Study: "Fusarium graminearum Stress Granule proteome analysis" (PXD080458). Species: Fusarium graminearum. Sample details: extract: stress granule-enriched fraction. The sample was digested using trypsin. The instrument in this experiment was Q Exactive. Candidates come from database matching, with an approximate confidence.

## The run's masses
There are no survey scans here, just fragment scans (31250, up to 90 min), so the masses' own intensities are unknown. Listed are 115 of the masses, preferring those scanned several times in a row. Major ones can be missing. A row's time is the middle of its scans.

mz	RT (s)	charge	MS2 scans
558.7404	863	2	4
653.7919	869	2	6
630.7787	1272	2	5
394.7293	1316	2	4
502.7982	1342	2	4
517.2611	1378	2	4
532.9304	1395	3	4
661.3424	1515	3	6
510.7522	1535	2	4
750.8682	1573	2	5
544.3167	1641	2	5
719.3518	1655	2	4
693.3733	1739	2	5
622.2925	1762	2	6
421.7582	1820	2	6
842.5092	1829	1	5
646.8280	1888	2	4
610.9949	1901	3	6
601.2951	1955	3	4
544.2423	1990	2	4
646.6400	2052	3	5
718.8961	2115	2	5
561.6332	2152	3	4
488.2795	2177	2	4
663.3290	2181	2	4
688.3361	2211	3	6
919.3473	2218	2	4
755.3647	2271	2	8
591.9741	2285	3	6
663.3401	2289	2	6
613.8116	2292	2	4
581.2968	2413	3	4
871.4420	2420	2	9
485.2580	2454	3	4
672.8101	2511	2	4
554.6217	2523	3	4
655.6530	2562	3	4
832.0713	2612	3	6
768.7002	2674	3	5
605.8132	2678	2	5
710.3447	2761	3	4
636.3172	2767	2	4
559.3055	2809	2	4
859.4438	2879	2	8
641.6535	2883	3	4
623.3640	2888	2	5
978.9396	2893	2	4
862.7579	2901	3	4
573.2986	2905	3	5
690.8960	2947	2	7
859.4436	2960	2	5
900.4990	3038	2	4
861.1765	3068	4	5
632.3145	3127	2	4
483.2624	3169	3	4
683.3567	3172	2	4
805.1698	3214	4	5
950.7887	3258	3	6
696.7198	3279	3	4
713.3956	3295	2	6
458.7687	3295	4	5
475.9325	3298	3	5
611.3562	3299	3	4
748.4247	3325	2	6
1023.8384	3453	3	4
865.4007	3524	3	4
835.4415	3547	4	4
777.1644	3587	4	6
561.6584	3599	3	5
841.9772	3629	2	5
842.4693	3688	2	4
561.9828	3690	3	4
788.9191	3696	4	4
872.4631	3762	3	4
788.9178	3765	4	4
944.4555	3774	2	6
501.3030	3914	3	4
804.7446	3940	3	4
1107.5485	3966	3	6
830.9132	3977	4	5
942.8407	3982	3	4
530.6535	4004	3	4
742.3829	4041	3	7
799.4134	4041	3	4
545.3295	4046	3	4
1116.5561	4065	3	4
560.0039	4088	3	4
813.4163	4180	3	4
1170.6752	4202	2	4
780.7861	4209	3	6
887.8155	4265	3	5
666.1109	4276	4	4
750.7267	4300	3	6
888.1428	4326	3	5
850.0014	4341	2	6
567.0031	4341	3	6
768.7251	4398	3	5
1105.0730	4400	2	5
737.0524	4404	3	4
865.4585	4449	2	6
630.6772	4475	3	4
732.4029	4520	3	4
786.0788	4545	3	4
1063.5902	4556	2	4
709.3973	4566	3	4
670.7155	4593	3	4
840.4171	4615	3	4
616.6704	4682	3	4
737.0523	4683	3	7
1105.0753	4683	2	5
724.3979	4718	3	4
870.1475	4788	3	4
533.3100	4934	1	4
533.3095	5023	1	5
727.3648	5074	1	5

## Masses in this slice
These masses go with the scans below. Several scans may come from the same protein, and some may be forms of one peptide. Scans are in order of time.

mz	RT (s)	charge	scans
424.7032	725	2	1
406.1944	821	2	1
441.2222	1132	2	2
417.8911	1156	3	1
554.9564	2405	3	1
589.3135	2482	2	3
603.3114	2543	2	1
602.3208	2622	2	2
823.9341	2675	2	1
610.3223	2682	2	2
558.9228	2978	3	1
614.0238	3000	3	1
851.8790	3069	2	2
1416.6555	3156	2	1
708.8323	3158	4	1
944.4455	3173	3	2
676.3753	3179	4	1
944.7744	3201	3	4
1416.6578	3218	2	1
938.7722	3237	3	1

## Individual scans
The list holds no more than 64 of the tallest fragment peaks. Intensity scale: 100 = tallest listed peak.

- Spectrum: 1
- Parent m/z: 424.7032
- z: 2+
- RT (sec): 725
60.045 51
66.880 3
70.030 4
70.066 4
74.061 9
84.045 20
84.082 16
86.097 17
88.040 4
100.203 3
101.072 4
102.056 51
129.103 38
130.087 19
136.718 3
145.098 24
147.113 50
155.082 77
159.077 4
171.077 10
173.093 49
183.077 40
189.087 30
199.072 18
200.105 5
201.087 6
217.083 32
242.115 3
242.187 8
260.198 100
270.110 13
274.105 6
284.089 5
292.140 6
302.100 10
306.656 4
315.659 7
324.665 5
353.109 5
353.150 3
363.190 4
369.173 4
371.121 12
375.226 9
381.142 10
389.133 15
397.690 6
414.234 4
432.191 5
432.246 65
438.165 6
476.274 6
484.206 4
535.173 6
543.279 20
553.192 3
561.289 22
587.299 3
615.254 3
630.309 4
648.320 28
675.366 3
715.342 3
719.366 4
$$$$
Sequence: EASEGDLK (0.99)
Source protein: Glyceraldehyde-3-phosphate dehydrogenase (FUG_LOCUS356247, A0A2H3FL45, Gibberella zeae)
Peak identities: {"imm S": 60.045, "imm E-H2O": 84.045, "imm K-NH3": 84.082, "imm L/I": 86.097, "imm D": 88.040, "a1": 102.056, "y1-H2O": 129.103, "y1-NH3": 130.087, "y1": 147.113, "int. AS": 159.077, "a2": 173.093, "b2-H2O": 183.077, "int. SE-CO": 189.087, "int. SE-H2O": 199.072, "b2": 201.087, "int. SE": 217.083, "y2-H2O": 242.187, "y2": 260.198, "b3-H2O": 270.110, "int. SEG": 274.105, "int. EGD-H2O": 284.089, "int. EGD": 302.100, "y6-H2O++": 315.659, "y6++": 324.665, "y3": 375.226, "int. SEGD": 389.133, "y4-H2O": 414.234, "y4": 432.246, "y5-H2O": 543.279, "y5": 561.289, "y6-H2O": 630.309, "y6": 648.320, "y7": 719.366}

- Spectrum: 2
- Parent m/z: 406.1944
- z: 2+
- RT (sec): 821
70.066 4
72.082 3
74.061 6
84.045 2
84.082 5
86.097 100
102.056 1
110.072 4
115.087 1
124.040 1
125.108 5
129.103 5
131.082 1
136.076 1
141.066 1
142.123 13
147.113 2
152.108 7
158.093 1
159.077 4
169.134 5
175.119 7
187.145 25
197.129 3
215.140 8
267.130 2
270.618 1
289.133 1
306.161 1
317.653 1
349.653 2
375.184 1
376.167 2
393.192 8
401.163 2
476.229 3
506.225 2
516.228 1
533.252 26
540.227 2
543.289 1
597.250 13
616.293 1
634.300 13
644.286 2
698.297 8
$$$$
Sequence: LTGM(ox)SMR (0.99)
Source protein: Glyceraldehyde-3-phosphate dehydrogenase (FUG_LOCUS356247, A0A2H3FL45, Gibberella zeae)
Peak identities: {"imm T": 74.061, "imm L/I": 86.097, "int. TG-CO": 131.082, "int. TG-H2O": 141.066, "y1-NH3": 158.093, "int. TG": 159.077, "y1": 175.119, "a2": 187.145, "b2-H2O": 197.129, "b2": 215.140, "y4++": 270.618, "y2-NH3": 289.133, "y2": 306.161, "y6-CH4SO++": 317.653, "y6++": 349.653, "y3-H2O": 375.184, "y3-NH3": 376.167, "y3": 393.192, "y4-CH4SO": 476.229, "b5": 506.225, "y5-CH4SO": 533.252, "y4": 540.227, "y5": 597.250, "y6-CH4SO": 634.300, "y6": 698.297}

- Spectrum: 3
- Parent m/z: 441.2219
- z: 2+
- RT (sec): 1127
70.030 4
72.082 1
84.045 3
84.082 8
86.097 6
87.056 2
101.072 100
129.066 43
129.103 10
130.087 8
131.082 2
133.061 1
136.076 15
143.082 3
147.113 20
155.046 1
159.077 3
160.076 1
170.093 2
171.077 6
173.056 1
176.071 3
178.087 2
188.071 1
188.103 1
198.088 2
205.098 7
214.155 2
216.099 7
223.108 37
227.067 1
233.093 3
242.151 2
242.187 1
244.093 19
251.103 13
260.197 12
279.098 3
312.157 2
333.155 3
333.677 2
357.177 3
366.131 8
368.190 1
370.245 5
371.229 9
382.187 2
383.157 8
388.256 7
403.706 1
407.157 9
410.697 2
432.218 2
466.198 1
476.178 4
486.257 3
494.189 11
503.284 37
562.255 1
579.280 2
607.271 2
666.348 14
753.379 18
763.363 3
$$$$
Sequence: GASYDQIK (0.99)
Source protein: Glyceraldehyde-3-phosphate dehydrogenase (FUG_LOCUS356247, A0A2H3FL45, Gibberella zeae)
Peak identities: {"imm Q-NH3": 84.045, "imm K-NH3": 84.082, "imm L/I": 86.097, "a2": 101.072, "b2": 129.066, "y1-H2O": 129.103, "y1-NH3": 130.087, "int. AS-CO": 131.082, "imm Y": 136.076, "y1": 147.113, "int. AS": 159.077, "a3": 188.103, "b3-H2O": 198.088, "int. QI-CO": 214.155, "b3": 216.099, "int. SY-CO": 223.108, "int. SY-H2O": 233.093, "int. QI": 242.151, "y2-H2O": 242.187, "int. DQ": 244.093, "int. SY": 251.103, "y2": 260.197, "int. YD": 279.098, "y5++": 333.677, "int. DQI": 357.177, "int. SYD": 366.131, "y6-H2O++": 368.190, "y3-H2O": 370.245, "y3-NH3": 371.229, "y3": 388.256, "y7-H2O++": 403.706, "int. YDQ": 407.157, "prec-H2O++": 432.218, "a5": 466.198, "b5-H2O": 476.178, "y4-NH3": 486.257, "b5": 494.189, "y4": 503.284, "y5": 666.348, "y6": 753.379}

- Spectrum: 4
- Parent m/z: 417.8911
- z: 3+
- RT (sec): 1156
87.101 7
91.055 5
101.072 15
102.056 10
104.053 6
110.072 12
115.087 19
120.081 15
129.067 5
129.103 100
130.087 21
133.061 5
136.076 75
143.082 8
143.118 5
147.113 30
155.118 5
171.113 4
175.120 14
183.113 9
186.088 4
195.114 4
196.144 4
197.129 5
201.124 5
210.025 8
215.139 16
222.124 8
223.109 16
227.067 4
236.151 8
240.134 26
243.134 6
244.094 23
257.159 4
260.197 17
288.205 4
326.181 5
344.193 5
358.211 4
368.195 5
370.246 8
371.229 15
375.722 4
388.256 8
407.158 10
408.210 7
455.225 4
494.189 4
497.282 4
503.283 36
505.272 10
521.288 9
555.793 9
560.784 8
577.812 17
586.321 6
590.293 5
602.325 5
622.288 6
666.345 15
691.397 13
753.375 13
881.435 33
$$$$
Against scan 3, the neutral mass is about 370.22 Da heavier. The peaks in common include that scan's y1, y2, y3, y4, y5 and y6. Shifted by that mass: scan 3's b3 to 586.321 (b6 here).
Sequence: LEKGASYDQIK (0.99)
Source protein: Glyceraldehyde-3-phosphate dehydrogenase (FUG_LOCUS356247, A0A2H3FL45, Gibberella zeae)
Peak identities: {"imm Q": 101.072, "imm E": 102.056, "y1-H2O": 129.103, "y1-NH3": 130.087, "imm Y": 136.076, "y1": 147.113, "a2": 215.139, "b2": 243.134, "int. KGA": 257.159, "y2": 260.197, "int. KGAS": 344.193, "y3-H2O": 370.246, "b3": 371.229, "y3": 388.256, "int. YDQ": 407.158, "int. SYDQ": 494.189, "y4": 503.283, "y9++": 505.272, "y10-H2O++": 560.784, "b6": 586.321, "y5": 666.345, "y6": 753.375, "y8": 881.435}

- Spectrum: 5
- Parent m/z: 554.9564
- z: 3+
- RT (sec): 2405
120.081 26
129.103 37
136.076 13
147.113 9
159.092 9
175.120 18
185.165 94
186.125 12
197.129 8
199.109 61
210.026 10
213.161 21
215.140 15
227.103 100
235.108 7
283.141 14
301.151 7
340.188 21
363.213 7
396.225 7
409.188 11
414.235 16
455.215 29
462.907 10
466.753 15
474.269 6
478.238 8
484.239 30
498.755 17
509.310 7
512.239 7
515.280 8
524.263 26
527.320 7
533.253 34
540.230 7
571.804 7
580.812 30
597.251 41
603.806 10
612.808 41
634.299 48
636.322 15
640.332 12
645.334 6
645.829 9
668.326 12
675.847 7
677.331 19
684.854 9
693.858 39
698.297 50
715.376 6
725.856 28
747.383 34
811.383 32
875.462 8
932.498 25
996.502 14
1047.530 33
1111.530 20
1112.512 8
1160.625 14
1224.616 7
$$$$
Relative to scan 2, the neutral mass is about 851.47 Da heavier. Shared peaks include that scan's y1, y4, y5 and y6.
Sequence: VIPELN(deam)GKLTGMSM(ox)R (0.95)
Source protein: Glyceraldehyde-3-phosphate dehydrogenase (FUG_LOCUS356247, A0A2H3FL45, Gibberella zeae)
Peak identities: {"y1": 175.120, "a2": 185.165, "b2": 213.161, "int. N(deam)GK": 301.151, "int. IPE": 340.188, "y3": 409.188, "int. LN(deam)GK": 414.235, "int. PELN(deam)": 455.215, "y9-CH4SO++": 466.753, "y13+++": 484.239, "y9++": 498.755, "int. PELN(deam)G": 512.239, "y5-CH4SO": 533.253, "y4": 540.230, "y11-CH4SO++": 580.812, "y5": 597.251, "y11-H2O++": 603.806, "y11++": 612.808, "y6-CH4SO": 634.299, "int. PELN(deam)GK": 640.332, "y12-CH4SO++": 645.334, "y12-CH4SO++ isotope": 645.829, "y12-H2O++": 668.326, "y12++": 677.331, "y13-CH4SO++": 693.858, "y6": 698.297, "y13++": 725.856, "y7-CH4SO": 747.383, "y7": 811.383, "y9-CH4SO": 932.498, "y9": 996.502, "y10-CH4SO": 1047.530, "y10": 1111.530, "y11": 1224.616}

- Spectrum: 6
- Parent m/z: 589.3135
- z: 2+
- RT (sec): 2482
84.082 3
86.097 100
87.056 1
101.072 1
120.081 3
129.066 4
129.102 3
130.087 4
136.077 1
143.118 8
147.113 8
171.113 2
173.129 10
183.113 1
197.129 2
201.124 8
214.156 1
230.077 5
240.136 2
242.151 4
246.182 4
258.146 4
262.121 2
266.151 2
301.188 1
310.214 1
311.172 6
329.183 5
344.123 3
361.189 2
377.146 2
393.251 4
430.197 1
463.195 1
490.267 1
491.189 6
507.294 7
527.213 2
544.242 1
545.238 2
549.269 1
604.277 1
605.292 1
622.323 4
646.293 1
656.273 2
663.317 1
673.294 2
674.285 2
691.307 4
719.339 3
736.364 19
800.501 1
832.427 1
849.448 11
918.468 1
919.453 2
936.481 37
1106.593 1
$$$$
Sequence: AGISLNDNFVK (0.99)
Source protein: Glyceraldehyde-3-phosphate dehydrogenase (FUG_LOCUS356247, A0A2H3FL45, Gibberella zeae)
Peak identities: {"imm K-NH3": 84.082, "imm L/I": 86.097, "imm N": 87.056, "a2": 101.072, "imm F": 120.081, "b2": 129.066, "y1-H2O": 129.102, "y1-NH3": 130.087, "int. GI-CO": 143.118, "y1": 147.113, "int. GI": 171.113, "int. IS-CO": 173.129, "int. IS-H2O": 183.113, "int. IS": 201.124, "a3": 214.156, "int. ND": 230.077, "int. GIS-H2O": 240.136, "b3": 242.151, "y2": 246.182, "int. GIS": 258.146, "int. NF": 262.121, "a4": 301.188, "b4-H2O": 311.172, "b4": 329.183, "int. NDN": 344.123, "int. NFV": 361.189, "int. DNF": 377.146, "y3": 393.251, "int. SLND": 430.197, "y4-NH3": 490.267, "int. NDNF": 491.189, "y4": 507.294, "y5-NH3": 605.292, "y5": 622.323, "y6-NH3": 719.339, "y6": 736.364, "y7-NH3": 832.427, "y7": 849.448, "y8-H2O": 918.468, "y8-NH3": 919.453, "y8": 936.481, "y10": 1106.593}

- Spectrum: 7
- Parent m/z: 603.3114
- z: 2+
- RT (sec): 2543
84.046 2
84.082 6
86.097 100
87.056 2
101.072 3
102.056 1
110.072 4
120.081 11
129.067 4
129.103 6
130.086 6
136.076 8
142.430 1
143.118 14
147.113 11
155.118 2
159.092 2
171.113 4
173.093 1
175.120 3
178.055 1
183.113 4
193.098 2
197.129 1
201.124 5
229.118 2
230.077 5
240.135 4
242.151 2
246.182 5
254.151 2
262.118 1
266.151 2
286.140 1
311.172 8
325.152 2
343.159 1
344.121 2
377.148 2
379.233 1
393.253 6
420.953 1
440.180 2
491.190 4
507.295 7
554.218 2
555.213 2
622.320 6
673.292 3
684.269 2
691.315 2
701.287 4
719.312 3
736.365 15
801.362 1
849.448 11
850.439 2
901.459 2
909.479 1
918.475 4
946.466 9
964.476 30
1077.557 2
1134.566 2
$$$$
Compared with scan 6, this peptide measures about 28.00 Da heavier. The peaks in common include scan 6's b3, y1, y2, y3, y4, y5, y6 and y7. Moved by the same mass: scan 6's y8 to 964.476, y10 to 1134.566.
Sequence: AGIS(fo)LNDNFVK (0.90)
Source protein: Glyceraldehyde-3-phosphate dehydrogenase (FUG_LOCUS356247, A0A2H3FL45, Gibberella zeae)
Peak identities: {"imm K-NH3": 84.082, "imm L/I": 86.097, "imm N": 87.056, "a2": 101.072, "imm F": 120.081, "b2": 129.067, "y1-H2O": 129.103, "y1-NH3": 130.086, "int. GI-CO": 143.118, "y1": 147.113, "int. GI": 171.113, "int. IS(fo)-CO": 201.124, "int. IS(fo)": 229.118, "int. ND": 230.077, "b3": 242.151, "y2": 246.182, "int. NF": 262.118, "int. GIS(fo)": 286.140, "int. NDN": 344.121, "int. DNF": 377.148, "y3": 393.253, "int. NDNF": 491.190, "y4": 507.295, "y5": 622.320, "y6": 736.365, "y7": 849.448, "y8-H2O": 946.466, "y8": 964.476, "y9": 1077.557, "y10": 1134.566}

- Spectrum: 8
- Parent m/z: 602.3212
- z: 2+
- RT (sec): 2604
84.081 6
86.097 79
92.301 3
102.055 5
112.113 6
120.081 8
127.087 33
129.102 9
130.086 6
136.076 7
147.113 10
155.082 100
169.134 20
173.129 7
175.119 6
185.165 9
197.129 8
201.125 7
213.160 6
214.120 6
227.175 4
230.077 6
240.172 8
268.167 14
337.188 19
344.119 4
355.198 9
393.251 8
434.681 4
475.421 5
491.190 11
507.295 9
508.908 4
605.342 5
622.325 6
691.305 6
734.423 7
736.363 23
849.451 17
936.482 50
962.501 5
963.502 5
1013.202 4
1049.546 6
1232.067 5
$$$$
Relative to scan 6, the neutral mass is about 26.02 Da heavier. Shared peaks include that scan's y1, y3, y4, y5, y6, y7 and y8. Moved by the same mass: scan 6's b2 to 155.082, b3 to 268.167, b4 to 355.198.
Sequence: (+26)-AGISLNDNFVK (0.85)
Source protein: Glyceraldehyde-3-phosphate dehydrogenase (FUG_LOCUS356247, A0A2H3FL45, Gibberella zeae)
Peak identities: {"imm K-NH3": 84.081, "imm L/I": 86.097, "imm F": 120.081, "a2": 127.087, "y1-H2O": 129.102, "y1-NH3": 130.086, "y1": 147.113, "b2": 155.082, "int. IS-CO": 173.129, "int. IS": 201.125, "int. ND": 230.077, "a3": 240.172, "b3": 268.167, "b4-H2O": 337.188, "int. NDN": 344.119, "b4": 355.198, "y3": 393.251, "int. NDNF": 491.190, "y4": 507.295, "y5": 622.325, "y6": 736.363, "y7": 849.451, "y8": 936.482}

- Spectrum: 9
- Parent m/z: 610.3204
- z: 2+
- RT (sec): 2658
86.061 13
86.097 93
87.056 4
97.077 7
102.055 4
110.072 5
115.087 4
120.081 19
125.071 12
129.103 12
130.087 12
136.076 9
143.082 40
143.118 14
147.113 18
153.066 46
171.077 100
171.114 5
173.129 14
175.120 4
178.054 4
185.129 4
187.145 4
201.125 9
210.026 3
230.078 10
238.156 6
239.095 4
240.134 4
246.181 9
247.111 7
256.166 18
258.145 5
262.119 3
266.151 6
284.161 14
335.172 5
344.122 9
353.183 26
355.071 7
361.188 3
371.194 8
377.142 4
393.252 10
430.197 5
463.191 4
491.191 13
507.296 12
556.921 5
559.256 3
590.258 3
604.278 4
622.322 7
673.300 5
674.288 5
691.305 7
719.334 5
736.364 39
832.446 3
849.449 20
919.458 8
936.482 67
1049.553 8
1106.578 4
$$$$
Against scan 6, this peptide measures about 42.01 Da heavier. The peaks in common include scan 6's y2, y3, y4, y5, y6, y7, y8 and y10. Shifted by that mass: scan 6's b2 to 171.077, b3 to 284.161, b4 to 371.194.
Sequence: (ac)-AGISLNDNFVK (0.85)
Source protein: Glyceraldehyde-3-phosphate dehydrogenase (FUG_LOCUS356247, A0A2H3FL45, Gibberella zeae)
Peak identities: {"a1": 86.061, "imm L/I": 86.097, "imm N": 87.056, "imm F": 120.081, "y1-H2O": 129.103, "y1-NH3": 130.087, "a2": 143.082, "int. GI-CO": 143.118, "y1": 147.113, "b2-H2O": 153.066, "b2": 171.077, "int. GI": 171.114, "int. IS-CO": 173.129, "int. IS": 201.125, "int. ND": 230.078, "int. GIS-H2O": 240.134, "y2": 246.181, "a3": 256.166, "int. GIS": 258.145, "int. NF": 262.119, "b3-H2O": 266.151, "b3": 284.161, "int. NDN": 344.122, "b4-H2O": 353.183, "int. NFV": 361.188, "b4": 371.194, "y3": 393.252, "int. SLND": 430.197, "int. NDNF": 491.191, "y4": 507.296, "y5": 622.322, "y6-NH3": 719.334, "y6": 736.364, "y7": 849.449, "y8-NH3": 919.458, "y8": 936.482, "y10": 1106.578}

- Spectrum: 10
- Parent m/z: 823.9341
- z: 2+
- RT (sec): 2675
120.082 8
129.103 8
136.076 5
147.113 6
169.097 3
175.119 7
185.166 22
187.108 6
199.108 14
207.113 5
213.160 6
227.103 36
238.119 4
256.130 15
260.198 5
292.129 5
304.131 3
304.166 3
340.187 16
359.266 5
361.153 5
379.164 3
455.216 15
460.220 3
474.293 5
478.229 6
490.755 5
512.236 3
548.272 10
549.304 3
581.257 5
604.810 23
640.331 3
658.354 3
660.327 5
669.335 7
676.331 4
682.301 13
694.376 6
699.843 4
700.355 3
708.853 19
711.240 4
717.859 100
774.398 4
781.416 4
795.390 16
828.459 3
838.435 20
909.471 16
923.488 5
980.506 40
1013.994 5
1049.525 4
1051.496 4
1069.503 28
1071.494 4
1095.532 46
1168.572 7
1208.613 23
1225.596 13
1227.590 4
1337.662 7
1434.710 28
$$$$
Compared with scan 5, the neutral mass is about 15.99 Da lighter. The peaks in common include that scan's b2 and y1. Shifted by that mass, divided by the ion's charge: scan 5's y5 to 581.257, y6 to 682.301, y7 to 795.390, y9 to 980.506, y9++ to 490.755.
Sequence: VIPELN(deam)GKLTGMSMR (0.99)
Source protein: Glyceraldehyde-3-phosphate dehydrogenase (FUG_LOCUS356247, A0A2H3FL45, Gibberella zeae)
Peak identities: {"y1": 175.119, "a2": 185.166, "int. PE-CO": 199.108, "b2": 213.160, "int. PE": 227.103, "int. IPE": 340.187, "int. PELN(deam)": 455.216, "y9++": 490.755, "int. PELN(deam)G": 512.236, "y10++": 548.272, "y5": 581.257, "y11++": 604.810, "int. PELN(deam)GK": 640.331, "y12-H2O++": 660.327, "y12++": 669.335, "y6": 682.301, "y13-H2O++": 708.853, "y13++": 717.859, "y14++": 774.398, "y7": 795.390, "y8": 923.488, "y9": 980.506, "y10": 1095.532, "y11": 1208.613, "y12": 1337.662, "y13": 1434.710}

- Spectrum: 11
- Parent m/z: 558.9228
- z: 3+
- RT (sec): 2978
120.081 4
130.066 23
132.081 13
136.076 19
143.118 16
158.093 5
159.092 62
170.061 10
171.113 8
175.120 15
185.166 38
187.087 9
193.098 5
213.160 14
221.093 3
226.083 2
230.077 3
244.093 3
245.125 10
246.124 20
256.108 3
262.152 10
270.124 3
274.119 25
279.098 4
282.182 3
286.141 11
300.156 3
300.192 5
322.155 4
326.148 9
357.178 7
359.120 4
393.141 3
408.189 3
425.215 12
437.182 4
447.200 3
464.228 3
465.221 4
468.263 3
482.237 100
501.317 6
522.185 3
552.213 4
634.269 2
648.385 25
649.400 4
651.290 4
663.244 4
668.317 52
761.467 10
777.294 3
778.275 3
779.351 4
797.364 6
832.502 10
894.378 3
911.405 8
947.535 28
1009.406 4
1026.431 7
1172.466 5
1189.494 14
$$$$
Sequence: LVSWYDNEWGYSR (0.99)
Source protein: Glyceraldehyde-3-phosphate dehydrogenase (FUG_LOCUS356247, A0A2H3FL45, Gibberella zeae)
Peak identities: {"imm Y": 136.076, "y1-NH3": 158.093, "imm W": 159.092, "y1": 175.120, "a2": 185.166, "int. GY-CO": 193.098, "b2": 213.160, "int. GY": 221.093, "int. NE-H2O": 226.083, "int. DN": 230.077, "int. NE": 244.093, "y2-NH3": 245.125, "int. SW-CO": 246.124, "int. SW-H2O": 256.108, "y2": 262.152, "int. SW": 274.119, "int. YD": 279.098, "b3-H2O": 282.182, "b3": 300.192, "y5-NH3++": 326.148, "int. DNE": 359.120, "int. YDN": 393.141, "y3-NH3": 408.189, "y3": 425.215, "int. SWY": 437.182, "y7-H2O++": 447.200, "y4-H2O": 464.228, "b4-H2O": 468.263, "y4": 482.237, "int. YDNE": 522.185, "int. SWYD": 552.213, "y5-NH3": 651.290, "y5": 668.317, "y6-H2O": 779.351, "y6": 797.364, "y7-NH3": 894.378, "y7": 911.405, "y8-NH3": 1009.406, "y8": 1026.431, "y9-NH3": 1172.466, "y9": 1189.494}
Another precursor seems to contribute: AVDAIFQVVR, 2+, precursor 559.32. Ions: b2 171.113, b3 286.141, b4 357.178, y4 501.317, y5 648.385, y6 761.467, y7 832.502, y8 947.535

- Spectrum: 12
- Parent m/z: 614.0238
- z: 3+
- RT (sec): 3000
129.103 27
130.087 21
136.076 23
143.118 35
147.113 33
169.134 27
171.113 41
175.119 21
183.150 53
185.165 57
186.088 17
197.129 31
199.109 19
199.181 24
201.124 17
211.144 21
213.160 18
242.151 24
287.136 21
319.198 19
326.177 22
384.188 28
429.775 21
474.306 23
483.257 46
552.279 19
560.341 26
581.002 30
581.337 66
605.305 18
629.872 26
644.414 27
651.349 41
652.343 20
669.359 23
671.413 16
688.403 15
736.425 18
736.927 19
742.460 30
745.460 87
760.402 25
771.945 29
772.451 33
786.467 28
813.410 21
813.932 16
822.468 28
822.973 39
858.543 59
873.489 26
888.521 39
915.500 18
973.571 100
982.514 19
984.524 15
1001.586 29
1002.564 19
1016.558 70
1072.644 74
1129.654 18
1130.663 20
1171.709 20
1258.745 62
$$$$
Sequence: VPTANVSVVDLTVRLEK (0.99)
Source protein: Glyceraldehyde-3-phosphate dehydrogenase (FUG_LOCUS356247, A0A2H3FL45, Gibberella zeae)
Peak identities: {"y1-H2O": 129.103, "y1-NH3": 130.087, "y1": 147.113, "a2": 169.134, "int. AN": 186.088, "b2": 197.129, "int. PT": 199.109, "int. TV": 201.124, "int. TAN": 287.136, "int. PTAN": 384.188, "y7++": 429.775, "b5": 483.257, "y16+++": 581.002, "y11++": 629.872, "y5": 644.414, "b7-H2O": 651.349, "b7": 669.359, "y13++": 736.425, "y13++ isotope": 736.927, "y6": 745.460, "y14++": 771.945, "y14++ isotope": 772.451, "y15++": 822.468, "y15++ isotope": 822.973, "y7": 858.543, "y8": 973.571, "b10": 982.514, "y9": 1072.644, "y10": 1171.709, "y11": 1258.745}
Another precursor seems to contribute: GIAFIEYETEQGAITAK, 3+, precursor 614.31. Ions: b2 171.113, b3 242.151, y3 319.198, y6 560.341, y7 688.403

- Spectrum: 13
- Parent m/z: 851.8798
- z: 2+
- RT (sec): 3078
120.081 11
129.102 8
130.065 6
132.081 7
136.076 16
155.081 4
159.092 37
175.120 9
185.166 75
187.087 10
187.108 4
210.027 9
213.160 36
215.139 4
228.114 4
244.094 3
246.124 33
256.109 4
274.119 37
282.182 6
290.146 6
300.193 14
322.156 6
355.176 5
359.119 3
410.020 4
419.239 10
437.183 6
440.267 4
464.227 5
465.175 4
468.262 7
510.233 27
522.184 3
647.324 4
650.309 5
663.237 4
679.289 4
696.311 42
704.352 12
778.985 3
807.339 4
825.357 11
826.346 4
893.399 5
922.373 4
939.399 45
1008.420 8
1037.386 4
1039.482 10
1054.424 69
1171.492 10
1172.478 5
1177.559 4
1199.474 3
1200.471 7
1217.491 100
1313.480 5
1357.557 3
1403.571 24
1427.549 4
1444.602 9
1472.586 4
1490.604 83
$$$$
Relative to scan 11, the neutral mass is about 28.00 Da heavier. Shared peaks include that scan's b2, b3 and y1. Shifted by that mass: that scan's y2 to 290.146, y4 to 510.233, y5 to 696.311, y6 to 825.357, y7 to 939.399.
Sequence: LVSWYDNEWGYS(fo)R (0.90)
Source protein: Glyceraldehyde-3-phosphate dehydrogenase (FUG_LOCUS356247, A0A2H3FL45, Gibberella zeae)
Peak identities: {"imm Y": 136.076, "imm W": 159.092, "y1": 175.120, "a2": 185.166, "int. VS": 187.108, "b2": 213.160, "int. NE": 244.094, "int. SW-CO": 246.124, "int. SW-H2O": 256.109, "int. SW": 274.119, "b3-H2O": 282.182, "y2": 290.146, "b3": 300.193, "int. DNE": 359.119, "int. SWY": 437.183, "int. WYD": 465.175, "b4-H2O": 468.262, "y4": 510.233, "int. YDNE": 522.184, "y5-NH3": 679.289, "y5": 696.311, "y6-H2O": 807.339, "y6": 825.357, "y7-NH3": 922.373, "y7": 939.399, "y8": 1054.424, "y9-H2O": 1199.474, "y9-NH3": 1200.471, "y9": 1217.491, "y10": 1403.571, "y11-H2O": 1472.586, "y11": 1490.604}

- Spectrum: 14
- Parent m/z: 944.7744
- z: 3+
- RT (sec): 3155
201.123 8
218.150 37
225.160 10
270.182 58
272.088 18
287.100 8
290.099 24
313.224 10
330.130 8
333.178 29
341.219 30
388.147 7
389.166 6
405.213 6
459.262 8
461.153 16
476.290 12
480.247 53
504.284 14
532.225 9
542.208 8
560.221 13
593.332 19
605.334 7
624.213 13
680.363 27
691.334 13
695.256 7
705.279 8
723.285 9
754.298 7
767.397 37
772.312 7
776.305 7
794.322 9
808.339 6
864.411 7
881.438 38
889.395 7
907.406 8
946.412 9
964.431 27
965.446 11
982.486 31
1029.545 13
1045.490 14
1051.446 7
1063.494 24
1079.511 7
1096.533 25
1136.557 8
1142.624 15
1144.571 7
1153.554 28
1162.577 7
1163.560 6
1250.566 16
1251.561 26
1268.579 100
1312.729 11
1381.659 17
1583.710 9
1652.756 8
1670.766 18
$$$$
Sequence: GVLAYTEDDVVSSDLN(deam)GNTNSSIFDAK (0.99)
Source protein: Glyceraldehyde-3-phosphate dehydrogenase (FUG_LOCUS356247, A0A2H3FL45, Gibberella zeae)
Peak identities: {"y2-NH3": 201.123, "y2": 218.150, "b3": 270.182, "int. SSD-H2O": 272.088, "int. N(deam)GN": 287.100, "int. SSD": 290.099, "a4": 313.224, "int. DDV": 330.130, "y3": 333.178, "b4": 341.219, "int. N(deam)GNT": 388.147, "int. VSSD": 389.166, "int. TEDD": 461.153, "a5": 476.290, "y4": 480.247, "b5": 504.284, "y5": 593.332, "b6": 605.334, "y6": 680.363, "y13++": 691.334, "y7": 767.397, "y8-NH3": 864.411, "y8": 881.438, "b9-H2O": 946.412, "b9": 964.431, "y9": 982.486, "b10-H2O": 1045.490, "b10": 1063.494, "y10-NH3": 1079.511, "y10": 1096.533, "y11": 1153.554, "b11": 1162.577, "y12-H2O": 1250.566, "y12-NH3": 1251.561, "y12": 1268.579, "y13": 1381.659, "y15": 1583.710, "y16-H2O": 1652.756, "y16": 1670.766}

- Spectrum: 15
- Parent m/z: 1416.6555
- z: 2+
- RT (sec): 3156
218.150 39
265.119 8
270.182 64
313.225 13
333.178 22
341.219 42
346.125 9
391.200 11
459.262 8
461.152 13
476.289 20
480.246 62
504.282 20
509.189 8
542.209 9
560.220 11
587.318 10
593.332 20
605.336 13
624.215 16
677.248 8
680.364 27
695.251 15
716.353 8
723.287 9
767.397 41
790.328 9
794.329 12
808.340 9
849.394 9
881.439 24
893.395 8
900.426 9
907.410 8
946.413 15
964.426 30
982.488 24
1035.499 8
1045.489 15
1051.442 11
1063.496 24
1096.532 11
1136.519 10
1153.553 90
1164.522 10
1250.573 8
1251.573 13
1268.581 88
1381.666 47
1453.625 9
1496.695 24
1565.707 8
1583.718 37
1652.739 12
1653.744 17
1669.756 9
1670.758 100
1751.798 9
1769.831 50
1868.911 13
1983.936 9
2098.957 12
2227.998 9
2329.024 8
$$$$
The same neutral mass as scan 14, at another charge and at about the same time. Recurring here: that scan's y8, y9, y10, y11, y12, y13, y15 and y16.
Sequence: GVLAYTEDDVVSSDLN(deam)GNTNSSIFDAK (0.99)
Source protein: Glyceraldehyde-3-phosphate dehydrogenase (FUG_LOCUS356247, A0A2H3FL45, Gibberella zeae)
Peak identities: {"y2": 218.150, "int. YT": 265.119, "b3": 270.182, "a4": 313.225, "y3": 333.178, "b4": 341.219, "int. TED": 346.125, "int. TEDD": 461.152, "a5": 476.289, "y4": 480.246, "b5": 504.282, "int. YTED": 509.189, "b6-H2O": 587.318, "y5": 593.332, "b6": 605.336, "y6": 680.364, "y7": 767.397, "b8": 849.394, "y8": 881.439, "b9-H2O": 946.413, "b9": 964.426, "y9": 982.488, "a10": 1035.499, "b10-H2O": 1045.489, "b10": 1063.496, "y10": 1096.532, "y11-NH3": 1136.519, "y11": 1153.553, "y12-H2O": 1250.573, "y12": 1268.581, "y13": 1381.666, "y14": 1496.695, "y15-H2O": 1565.707, "y15": 1583.718, "y16-H2O": 1652.739, "y16-NH3": 1653.744, "y16": 1670.758, "y17-H2O": 1751.798, "y17": 1769.831, "y18": 1868.911, "y19": 1983.936, "y20": 2098.957, "y21": 2227.998, "y22": 2329.024}

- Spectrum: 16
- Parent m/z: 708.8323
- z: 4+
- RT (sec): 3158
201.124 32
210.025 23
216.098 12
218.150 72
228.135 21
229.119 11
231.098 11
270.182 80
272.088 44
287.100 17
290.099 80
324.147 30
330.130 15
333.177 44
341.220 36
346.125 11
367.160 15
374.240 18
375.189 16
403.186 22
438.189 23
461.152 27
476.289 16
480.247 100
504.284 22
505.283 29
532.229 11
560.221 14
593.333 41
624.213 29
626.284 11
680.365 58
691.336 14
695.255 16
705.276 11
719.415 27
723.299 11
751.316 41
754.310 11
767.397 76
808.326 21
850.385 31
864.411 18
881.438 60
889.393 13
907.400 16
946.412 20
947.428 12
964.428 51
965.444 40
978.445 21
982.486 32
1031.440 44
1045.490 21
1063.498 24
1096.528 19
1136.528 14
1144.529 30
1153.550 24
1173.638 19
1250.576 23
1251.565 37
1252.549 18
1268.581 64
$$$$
The same neutral mass as scan 14, at another charge and at about the same time. The peaks in common include scan 14's y6, y7, y8, y9, y10, y11, y12 and y13++.
Sequence: GVLAYTEDDVVSSDLN(deam)GNTNSSIFDAK (0.90)
Source protein: Glyceraldehyde-3-phosphate dehydrogenase (FUG_LOCUS356247, A0A2H3FL45, Gibberella zeae)
Peak identities: {"y2-NH3": 201.124, "int. NT": 216.098, "y2": 218.150, "int. DL": 229.119, "int. TE": 231.098, "b3": 270.182, "int. SSD-H2O": 272.088, "int. N(deam)GN": 287.100, "int. SSD": 290.099, "int. DDV": 330.130, "y3": 333.177, "b4": 341.220, "int. TED": 346.125, "int. SSDL": 403.186, "int. TEDD": 461.152, "a5": 476.289, "y4": 480.247, "b5": 504.284, "y5": 593.333, "y12-NH3++": 626.284, "y6": 680.365, "y13++": 691.336, "y7": 767.397, "y8-NH3": 864.411, "y8": 881.438, "b9-H2O": 946.412, "b9": 964.428, "y9": 982.486, "b10-H2O": 1045.490, "b10": 1063.498, "y10": 1096.528, "y11-NH3": 1136.528, "y11": 1153.550, "y12-H2O": 1250.576, "y12": 1268.581}

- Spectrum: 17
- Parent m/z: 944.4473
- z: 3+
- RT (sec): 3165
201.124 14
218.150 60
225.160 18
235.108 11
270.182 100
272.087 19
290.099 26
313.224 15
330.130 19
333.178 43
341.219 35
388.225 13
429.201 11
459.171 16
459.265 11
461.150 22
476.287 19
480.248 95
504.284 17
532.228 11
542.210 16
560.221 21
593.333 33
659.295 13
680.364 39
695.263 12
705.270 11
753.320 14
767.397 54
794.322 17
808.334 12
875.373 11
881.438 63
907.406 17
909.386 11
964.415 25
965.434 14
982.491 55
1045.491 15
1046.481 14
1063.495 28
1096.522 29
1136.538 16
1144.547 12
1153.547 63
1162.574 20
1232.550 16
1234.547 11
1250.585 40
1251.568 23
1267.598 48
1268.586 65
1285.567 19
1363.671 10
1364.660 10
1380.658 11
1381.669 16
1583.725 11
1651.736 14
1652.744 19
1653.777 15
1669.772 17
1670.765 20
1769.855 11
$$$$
Relative to scan 15, the neutral mass is about 0.98 Da lighter. Recurring here: that scan's y4, y5, y6, y7, y8, y9, y10 and y11. Shifted by that mass: that scan's y12 to 1267.598, y16 to 1669.772.
Sequence: GVLAYTEDDVVSSDLNGNTNSSIFDAK (0.99)
Source protein: Glyceraldehyde-3-phosphate dehydrogenase (FUG_LOCUS356247, A0A2H3FL45, Gibberella zeae)
Peak identities: {"y2-NH3": 201.124, "y2": 218.150, "int. AY": 235.108, "b3": 270.182, "int. SSD-H2O": 272.087, "int. SSD": 290.099, "a4": 313.224, "int. DDV": 330.130, "y3": 333.178, "b4": 341.219, "int. DDVV": 429.201, "int. EDDV": 459.171, "int. TEDD": 461.150, "a5": 476.287, "y4": 480.248, "b5": 504.284, "y5": 593.333, "y6": 680.364, "y7": 767.397, "y8": 881.438, "b9": 964.415, "y9": 982.491, "b10-H2O": 1045.491, "b10": 1063.495, "y10": 1096.522, "y11-NH3": 1136.538, "b11-H2O": 1144.547, "y11": 1153.547, "b11": 1162.574, "y12-NH3": 1250.585, "y12": 1267.598, "y13-NH3": 1363.671, "y16-NH3": 1652.744, "y16": 1669.772, "y16 isotope": 1670.765}

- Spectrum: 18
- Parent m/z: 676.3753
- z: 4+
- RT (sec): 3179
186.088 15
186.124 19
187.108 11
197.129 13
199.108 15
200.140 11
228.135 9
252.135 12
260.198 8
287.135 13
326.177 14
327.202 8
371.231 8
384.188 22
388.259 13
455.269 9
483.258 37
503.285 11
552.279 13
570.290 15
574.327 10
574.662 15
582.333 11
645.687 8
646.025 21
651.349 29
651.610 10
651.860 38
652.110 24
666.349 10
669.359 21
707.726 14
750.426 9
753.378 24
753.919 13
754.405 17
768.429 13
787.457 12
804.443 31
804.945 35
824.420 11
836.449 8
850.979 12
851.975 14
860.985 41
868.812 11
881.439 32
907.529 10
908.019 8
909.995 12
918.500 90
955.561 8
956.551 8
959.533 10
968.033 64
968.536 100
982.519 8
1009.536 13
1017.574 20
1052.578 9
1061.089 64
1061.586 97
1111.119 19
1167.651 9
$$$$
Against scan 12, this peptide measures about 862.42 Da heavier. Shared peaks include that scan's b2, b5, b7 and b10. Shifted by that mass, divided by the ion's charge: scan 12's y1 to 1009.536 (y9 here), y7++ to 860.985 (y15++ here), y11++ to 1061.089 (y19++ here), y13++ to 1167.651 (y21++ here).
Sequence: VPTANVSVVDLTVRLEKGASYDQIK (0.99)
Source protein: Glyceraldehyde-3-phosphate dehydrogenase (FUG_LOCUS356247, A0A2H3FL45, Gibberella zeae)
Peak identities: {"int. AN": 186.088, "int. KG": 186.124, "int. VS": 187.108, "b2": 197.129, "int. PT": 199.108, "y2": 260.198, "int. TAN": 287.135, "y3-NH3": 371.231, "int. PTAN": 384.188, "y3": 388.259, "b5": 483.258, "y4": 503.285, "int. PTANVS": 570.290, "y15+++": 574.327, "y15+++ isotope": 574.662, "y17+++": 645.687, "b7-H2O": 651.349, "y24++++": 651.610, "y5": 666.349, "b7": 669.359, "y19+++": 707.726, "y6": 753.378, "y13++": 753.919, "b8": 768.429, "y14++": 804.443, "y14++ isotope": 804.945, "y7": 824.420, "y15-H2O++": 851.975, "y15++": 860.985, "y8": 881.439, "y16-NH3++": 909.995, "y16++": 918.500, "y17++": 968.033, "y17++ isotope": 968.536, "b10": 982.519, "y9": 1009.536, "y18++": 1017.574, "y19-NH3++": 1052.578, "y19++": 1061.089, "y19++ isotope": 1061.586, "y21++": 1167.651}

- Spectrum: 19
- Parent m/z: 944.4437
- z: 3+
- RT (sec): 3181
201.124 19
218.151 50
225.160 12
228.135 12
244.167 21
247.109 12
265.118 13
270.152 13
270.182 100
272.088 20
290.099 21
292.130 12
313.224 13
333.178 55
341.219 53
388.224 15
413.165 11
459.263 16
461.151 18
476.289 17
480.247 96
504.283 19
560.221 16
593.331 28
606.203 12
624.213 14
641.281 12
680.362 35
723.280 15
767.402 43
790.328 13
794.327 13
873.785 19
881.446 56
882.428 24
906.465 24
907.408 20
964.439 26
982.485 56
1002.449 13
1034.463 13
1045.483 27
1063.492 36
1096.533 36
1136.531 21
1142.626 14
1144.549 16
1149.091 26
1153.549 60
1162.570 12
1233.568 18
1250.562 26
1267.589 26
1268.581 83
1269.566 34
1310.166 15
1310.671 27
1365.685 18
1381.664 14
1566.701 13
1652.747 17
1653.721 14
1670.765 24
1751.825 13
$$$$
The same precursor as scan 17 and at about the same time. Shared peaks include scan 17's y5, y6, y7, y8, y9, y10, y11 and y12.
Sequence: GVLAYTEDDVVSSDLNGNTNSSIFDAK (0.99)
Source protein: Glyceraldehyde-3-phosphate dehydrogenase (FUG_LOCUS356247, A0A2H3FL45, Gibberella zeae)
Peak identities: {"y2-NH3": 201.124, "y2": 218.151, "int. LN": 228.135, "int. YT-H2O": 247.109, "int. YT": 265.118, "b3": 270.182, "int. SSD-H2O": 272.088, "int. SSD": 290.099, "a4": 313.224, "y3": 333.178, "b4": 341.219, "int. TEDD": 461.151, "a5": 476.289, "y4": 480.247, "b5": 504.283, "y5": 593.331, "y6": 680.362, "y7": 767.402, "y8": 881.446, "b9": 964.439, "y9": 982.485, "b10-H2O": 1045.483, "b10": 1063.492, "y10": 1096.533, "y11-NH3": 1136.531, "b11-H2O": 1144.549, "y11": 1153.549, "b11": 1162.570, "y12-NH3": 1250.562, "y12": 1267.589, "y16-NH3": 1652.747, "y17-NH3": 1751.825}

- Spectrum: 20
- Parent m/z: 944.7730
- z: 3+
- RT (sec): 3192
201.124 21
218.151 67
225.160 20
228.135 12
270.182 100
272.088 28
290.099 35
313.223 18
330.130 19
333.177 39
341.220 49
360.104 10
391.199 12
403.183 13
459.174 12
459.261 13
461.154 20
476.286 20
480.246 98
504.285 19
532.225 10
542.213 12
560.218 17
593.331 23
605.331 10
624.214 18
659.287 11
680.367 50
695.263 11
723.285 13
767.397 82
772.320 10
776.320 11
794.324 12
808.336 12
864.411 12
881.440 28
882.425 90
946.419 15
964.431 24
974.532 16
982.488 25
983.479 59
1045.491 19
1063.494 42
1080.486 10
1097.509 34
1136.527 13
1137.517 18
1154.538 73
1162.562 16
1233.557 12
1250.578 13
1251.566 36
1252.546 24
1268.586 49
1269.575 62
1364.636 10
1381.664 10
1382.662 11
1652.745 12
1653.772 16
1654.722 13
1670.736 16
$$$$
Same neutral mass as scan 15, in a different charge state. A modification may sit on another residue here, which would move the fragments between the two sites. Shared peaks include that scan's y3, y4, y5, y6, y7, y12, y13 and y16.
Sequence: GVLAYTEDDVVSSDLNGNTN(deam)SSIFDAK (0.60) / GVLAYTEDDVVSSDLNGN(deam)TNSSIFDAK (0.35)
The fragments leave the site open.
Source protein: Glyceraldehyde-3-phosphate dehydrogenase (FUG_LOCUS356247, A0A2H3FL45, Gibberella zeae)
Peak identities, assuming the first: {"y2-NH3": 201.124, "y2": 218.151, "int. LN": 228.135, "b3": 270.182, "int. SSD-H2O": 272.088, "int. SSD": 290.099, "a4": 313.223, "int. DDV": 330.130, "y3": 333.177, "b4": 341.220, "int. EDD": 360.104, "int. SSDL": 403.183, "int. EDDV": 459.174, "int. TEDD": 461.154, "a5": 476.286, "y4": 480.246, "b5": 504.285, "y5": 593.331, "b6": 605.331, "y6": 680.367, "y7": 767.397, "y8-H2O": 864.411, "y8": 882.425, "b9-H2O": 946.419, "b9": 964.431, "y9": 983.479, "b10-H2O": 1045.491, "b10": 1063.494, "y10-NH3": 1080.486, "y10": 1097.509, "y11-H2O": 1136.527, "y11-NH3": 1137.517, "y11": 1154.538, "b11": 1162.562, "y12-H2O": 1250.578, "y12-NH3": 1251.566, "y12": 1268.586, "y13-NH3": 1364.636, "y13": 1381.664, "y13 isotope": 1382.662, "y16-H2O": 1652.745, "y16": 1670.736}

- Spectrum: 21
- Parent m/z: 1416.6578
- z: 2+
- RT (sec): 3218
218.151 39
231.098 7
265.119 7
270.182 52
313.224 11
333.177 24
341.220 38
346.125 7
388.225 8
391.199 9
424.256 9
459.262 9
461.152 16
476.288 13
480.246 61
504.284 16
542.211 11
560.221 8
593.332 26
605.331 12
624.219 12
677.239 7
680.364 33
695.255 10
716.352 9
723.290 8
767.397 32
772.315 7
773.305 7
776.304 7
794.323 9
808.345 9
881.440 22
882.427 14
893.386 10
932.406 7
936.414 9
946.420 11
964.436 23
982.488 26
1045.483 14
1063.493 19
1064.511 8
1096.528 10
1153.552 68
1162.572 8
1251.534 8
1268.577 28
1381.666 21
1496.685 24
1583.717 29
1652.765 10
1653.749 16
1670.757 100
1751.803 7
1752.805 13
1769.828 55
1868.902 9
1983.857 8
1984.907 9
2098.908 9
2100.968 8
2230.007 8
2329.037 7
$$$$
The same neutral mass as scan 14, in a different charge state. The peaks in common include scan 14's y8, y9, y10, y11, y12, y13, y15 and y16.
Sequence: GVLAYTEDDVVSSDLN(deam)GNTNSSIFDAK (0.99)
Source protein: Glyceraldehyde-3-phosphate dehydrogenase (FUG_LOCUS356247, A0A2H3FL45, Gibberella zeae)
Peak identities: {"y2": 218.151, "int. TE": 231.098, "int. YT": 265.119, "b3": 270.182, "a4": 313.224, "y3": 333.177, "b4": 341.220, "int. TED": 346.125, "int. TEDD": 461.152, "a5": 476.288, "y4": 480.246, "b5": 504.284, "y5": 593.332, "b6": 605.331, "y6": 680.364, "y7": 767.397, "y8": 881.440, "b9-H2O": 946.420, "b9": 964.436, "y9": 982.488, "b10-H2O": 1045.483, "b10": 1063.493, "y10": 1096.528, "y11": 1153.552, "b11": 1162.572, "y12": 1268.577, "y13": 1381.666, "y14": 1496.685, "y15": 1583.717, "y16": 1670.757, "y17-H2O": 1751.803, "y17-NH3": 1752.805, "y17": 1769.828, "y18": 1868.902, "y22": 2329.037}

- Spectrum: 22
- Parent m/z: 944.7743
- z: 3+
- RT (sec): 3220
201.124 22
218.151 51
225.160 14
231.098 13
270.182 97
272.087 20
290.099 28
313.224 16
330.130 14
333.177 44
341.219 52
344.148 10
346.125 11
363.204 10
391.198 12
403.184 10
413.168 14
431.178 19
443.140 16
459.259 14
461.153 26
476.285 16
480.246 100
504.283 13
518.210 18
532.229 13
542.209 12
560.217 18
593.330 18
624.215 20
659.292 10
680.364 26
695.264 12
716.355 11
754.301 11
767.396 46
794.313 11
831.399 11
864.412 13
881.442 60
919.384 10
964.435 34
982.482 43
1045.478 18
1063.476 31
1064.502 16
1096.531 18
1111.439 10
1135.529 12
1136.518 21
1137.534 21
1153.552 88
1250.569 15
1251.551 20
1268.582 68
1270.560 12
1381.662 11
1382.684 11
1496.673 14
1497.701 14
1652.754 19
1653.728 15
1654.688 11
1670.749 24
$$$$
The same neutral mass as scan 21, at another charge and at about the same time. Shared peaks include that scan's y7, y8, y9, y10, y11, y12, y13 and y16.
Sequence: GVLAYTEDDVVSSDLN(deam)GNTNSSIFDAK (0.99)
Source protein: Glyceraldehyde-3-phosphate dehydrogenase (FUG_LOCUS356247, A0A2H3FL45, Gibberella zeae)
Peak identities: {"y2-NH3": 201.124, "y2": 218.151, "int. TE": 231.098, "b3": 270.182, "int. SSD-H2O": 272.087, "int. SSD": 290.099, "a4": 313.224, "int. DDV": 330.130, "y3": 333.177, "b4": 341.219, "int. DLN(deam)": 344.148, "int. TED": 346.125, "int. SSDL": 403.184, "int. SDLN(deam)": 431.178, "int. TEDD": 461.153, "a5": 476.285, "y4": 480.246, "b5": 504.283, "y5": 593.330, "y6": 680.364, "b7-H2O": 716.355, "y7": 767.396, "b8-H2O": 831.399, "y8-NH3": 864.412, "y8": 881.442, "b9": 964.435, "y9": 982.482, "b10-H2O": 1045.478, "y10": 1096.531, "y11-H2O": 1135.529, "y11-NH3": 1136.518, "y11": 1153.552, "y12-H2O": 1250.569, "y12-NH3": 1251.551, "y12": 1268.582, "y13": 1381.662, "y16-H2O": 1652.754, "y16-NH3": 1653.728, "y16": 1670.749}

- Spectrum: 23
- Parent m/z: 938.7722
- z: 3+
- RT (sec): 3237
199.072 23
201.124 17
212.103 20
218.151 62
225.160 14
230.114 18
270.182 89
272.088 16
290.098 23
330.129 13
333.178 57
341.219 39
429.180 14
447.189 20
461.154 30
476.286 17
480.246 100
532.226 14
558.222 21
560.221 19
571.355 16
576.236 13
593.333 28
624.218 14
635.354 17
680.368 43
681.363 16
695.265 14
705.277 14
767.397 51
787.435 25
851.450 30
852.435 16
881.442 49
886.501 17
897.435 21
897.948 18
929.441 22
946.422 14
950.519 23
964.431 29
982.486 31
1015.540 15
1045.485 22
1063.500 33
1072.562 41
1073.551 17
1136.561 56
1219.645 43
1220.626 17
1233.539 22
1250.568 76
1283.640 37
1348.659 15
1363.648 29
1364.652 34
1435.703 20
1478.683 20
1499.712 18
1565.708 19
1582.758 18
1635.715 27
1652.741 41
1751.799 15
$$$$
Sequence: GVLAYTEDDVVSSDLN(-nh3)GNTNSSIFDAK (0.35) / GVLAYTEDDVVSSDLNGN(-nh3)TNSSIFDAK (0.35)
The fragments leave the site open.
Source protein: Glyceraldehyde-3-phosphate dehydrogenase (FUG_LOCUS356247, A0A2H3FL45, Gibberella zeae), if the peptide is right
Peak identities, assuming the first: {"y2-NH3": 201.124, "y2": 218.151, "b3": 270.182, "int. SSD-H2O": 272.088, "int. SSD": 290.098, "int. DDV": 330.129, "y3": 333.178, "b4": 341.219, "int. TEDD": 461.154, "y4": 480.246, "y5": 593.333, "y6": 680.368, "y7": 767.397, "y8": 881.442, "b9-H2O": 946.422, "b9": 964.431, "y9": 982.486, "b10-H2O": 1045.485, "b10": 1063.500, "y12-NH3": 1233.539, "y12": 1250.568, "y13": 1363.648, "y13 isotope": 1364.652, "y14": 1478.683, "y15": 1565.708, "y16-NH3": 1635.715, "y16": 1652.741, "y17": 1751.799}

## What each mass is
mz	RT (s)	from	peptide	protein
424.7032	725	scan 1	EASEGDLK	Glyceraldehyde-3-phosphate dehydrogenase (A0A2H3FL45)
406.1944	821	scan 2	LTGM(ox)SMR	Glyceraldehyde-3-phosphate dehydrogenase (A0A2H3FL45)
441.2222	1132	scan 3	GASYDQIK	Glyceraldehyde-3-phosphate dehydrogenase (A0A2H3FL45)
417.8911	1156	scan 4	LEKGASYDQIK	Glyceraldehyde-3-phosphate dehydrogenase (A0A2H3FL45)
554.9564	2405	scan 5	VIPELN(deam)GKLTGMSM(ox)R	Glyceraldehyde-3-phosphate dehydrogenase (A0A2H3FL45)
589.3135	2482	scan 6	AGISLNDNFVK	Glyceraldehyde-3-phosphate dehydrogenase (A0A2H3FL45)
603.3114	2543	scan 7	AGIS(fo)LNDNFVK	Glyceraldehyde-3-phosphate dehydrogenase (A0A2H3FL45)
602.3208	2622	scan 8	(+26)-AGISLNDNFVK	Glyceraldehyde-3-phosphate dehydrogenase (A0A2H3FL45)
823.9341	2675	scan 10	VIPELN(deam)GKLTGMSMR	Glyceraldehyde-3-phosphate dehydrogenase (A0A2H3FL45)
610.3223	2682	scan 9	(ac)-AGISLNDNFVK	Glyceraldehyde-3-phosphate dehydrogenase (A0A2H3FL45)
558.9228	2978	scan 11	LVSWYDNEWGYSR	Glyceraldehyde-3-phosphate dehydrogenase (A0A2H3FL45)
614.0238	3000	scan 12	VPTANVSVVDLTVRLEK	Glyceraldehyde-3-phosphate dehydrogenase (A0A2H3FL45)
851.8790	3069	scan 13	LVSWYDNEWGYS(fo)R	Glyceraldehyde-3-phosphate dehydrogenase (A0A2H3FL45)
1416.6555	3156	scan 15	GVLAYTEDDVVSSDLN(deam)GNTNSSIFDAK	Glyceraldehyde-3-phosphate dehydrogenase (A0A2H3FL45)
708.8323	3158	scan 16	GVLAYTEDDVVSSDLN(deam)GNTNSSIFDAK	Glyceraldehyde-3-phosphate dehydrogenase (A0A2H3FL45)
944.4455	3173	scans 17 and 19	GVLAYTEDDVVSSDLNGNTNSSIFDAK	Glyceraldehyde-3-phosphate dehydrogenase (A0A2H3FL45)
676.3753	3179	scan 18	VPTANVSVVDLTVRLEKGASYDQIK	Glyceraldehyde-3-phosphate dehydrogenase (A0A2H3FL45)
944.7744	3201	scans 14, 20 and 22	GVLAYTEDDVVSSDLN(deam)GNTNSSIFDAK	Glyceraldehyde-3-phosphate dehydrogenase (A0A2H3FL45)
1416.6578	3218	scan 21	GVLAYTEDDVVSSDLN(deam)GNTNSSIFDAK	Glyceraldehyde-3-phosphate dehydrogenase (A0A2H3FL45)
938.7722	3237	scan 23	GVLAYTEDDVVSSDLN(-nh3)GNTNSSIFDAK (only a guess)	Glyceraldehyde-3-phosphate dehydrogenase (A0A2H3FL45), if the peptide is right

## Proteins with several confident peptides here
- Scans 1, 2, 3, 4, 5, 6, 7, 8, 9, 10, 11, 12, 13, 14, 15, 16, 17, 18, 19, 20, 21 and 22: 10 peptides of Glyceraldehyde-3-phosphate dehydrogenase (FUG_LOCUS356247, A0A2H3FL45, Gibberella zeae). These scans cover residues 220-259 and 264-322 of its 338 residues. Scan 23 may belong here too.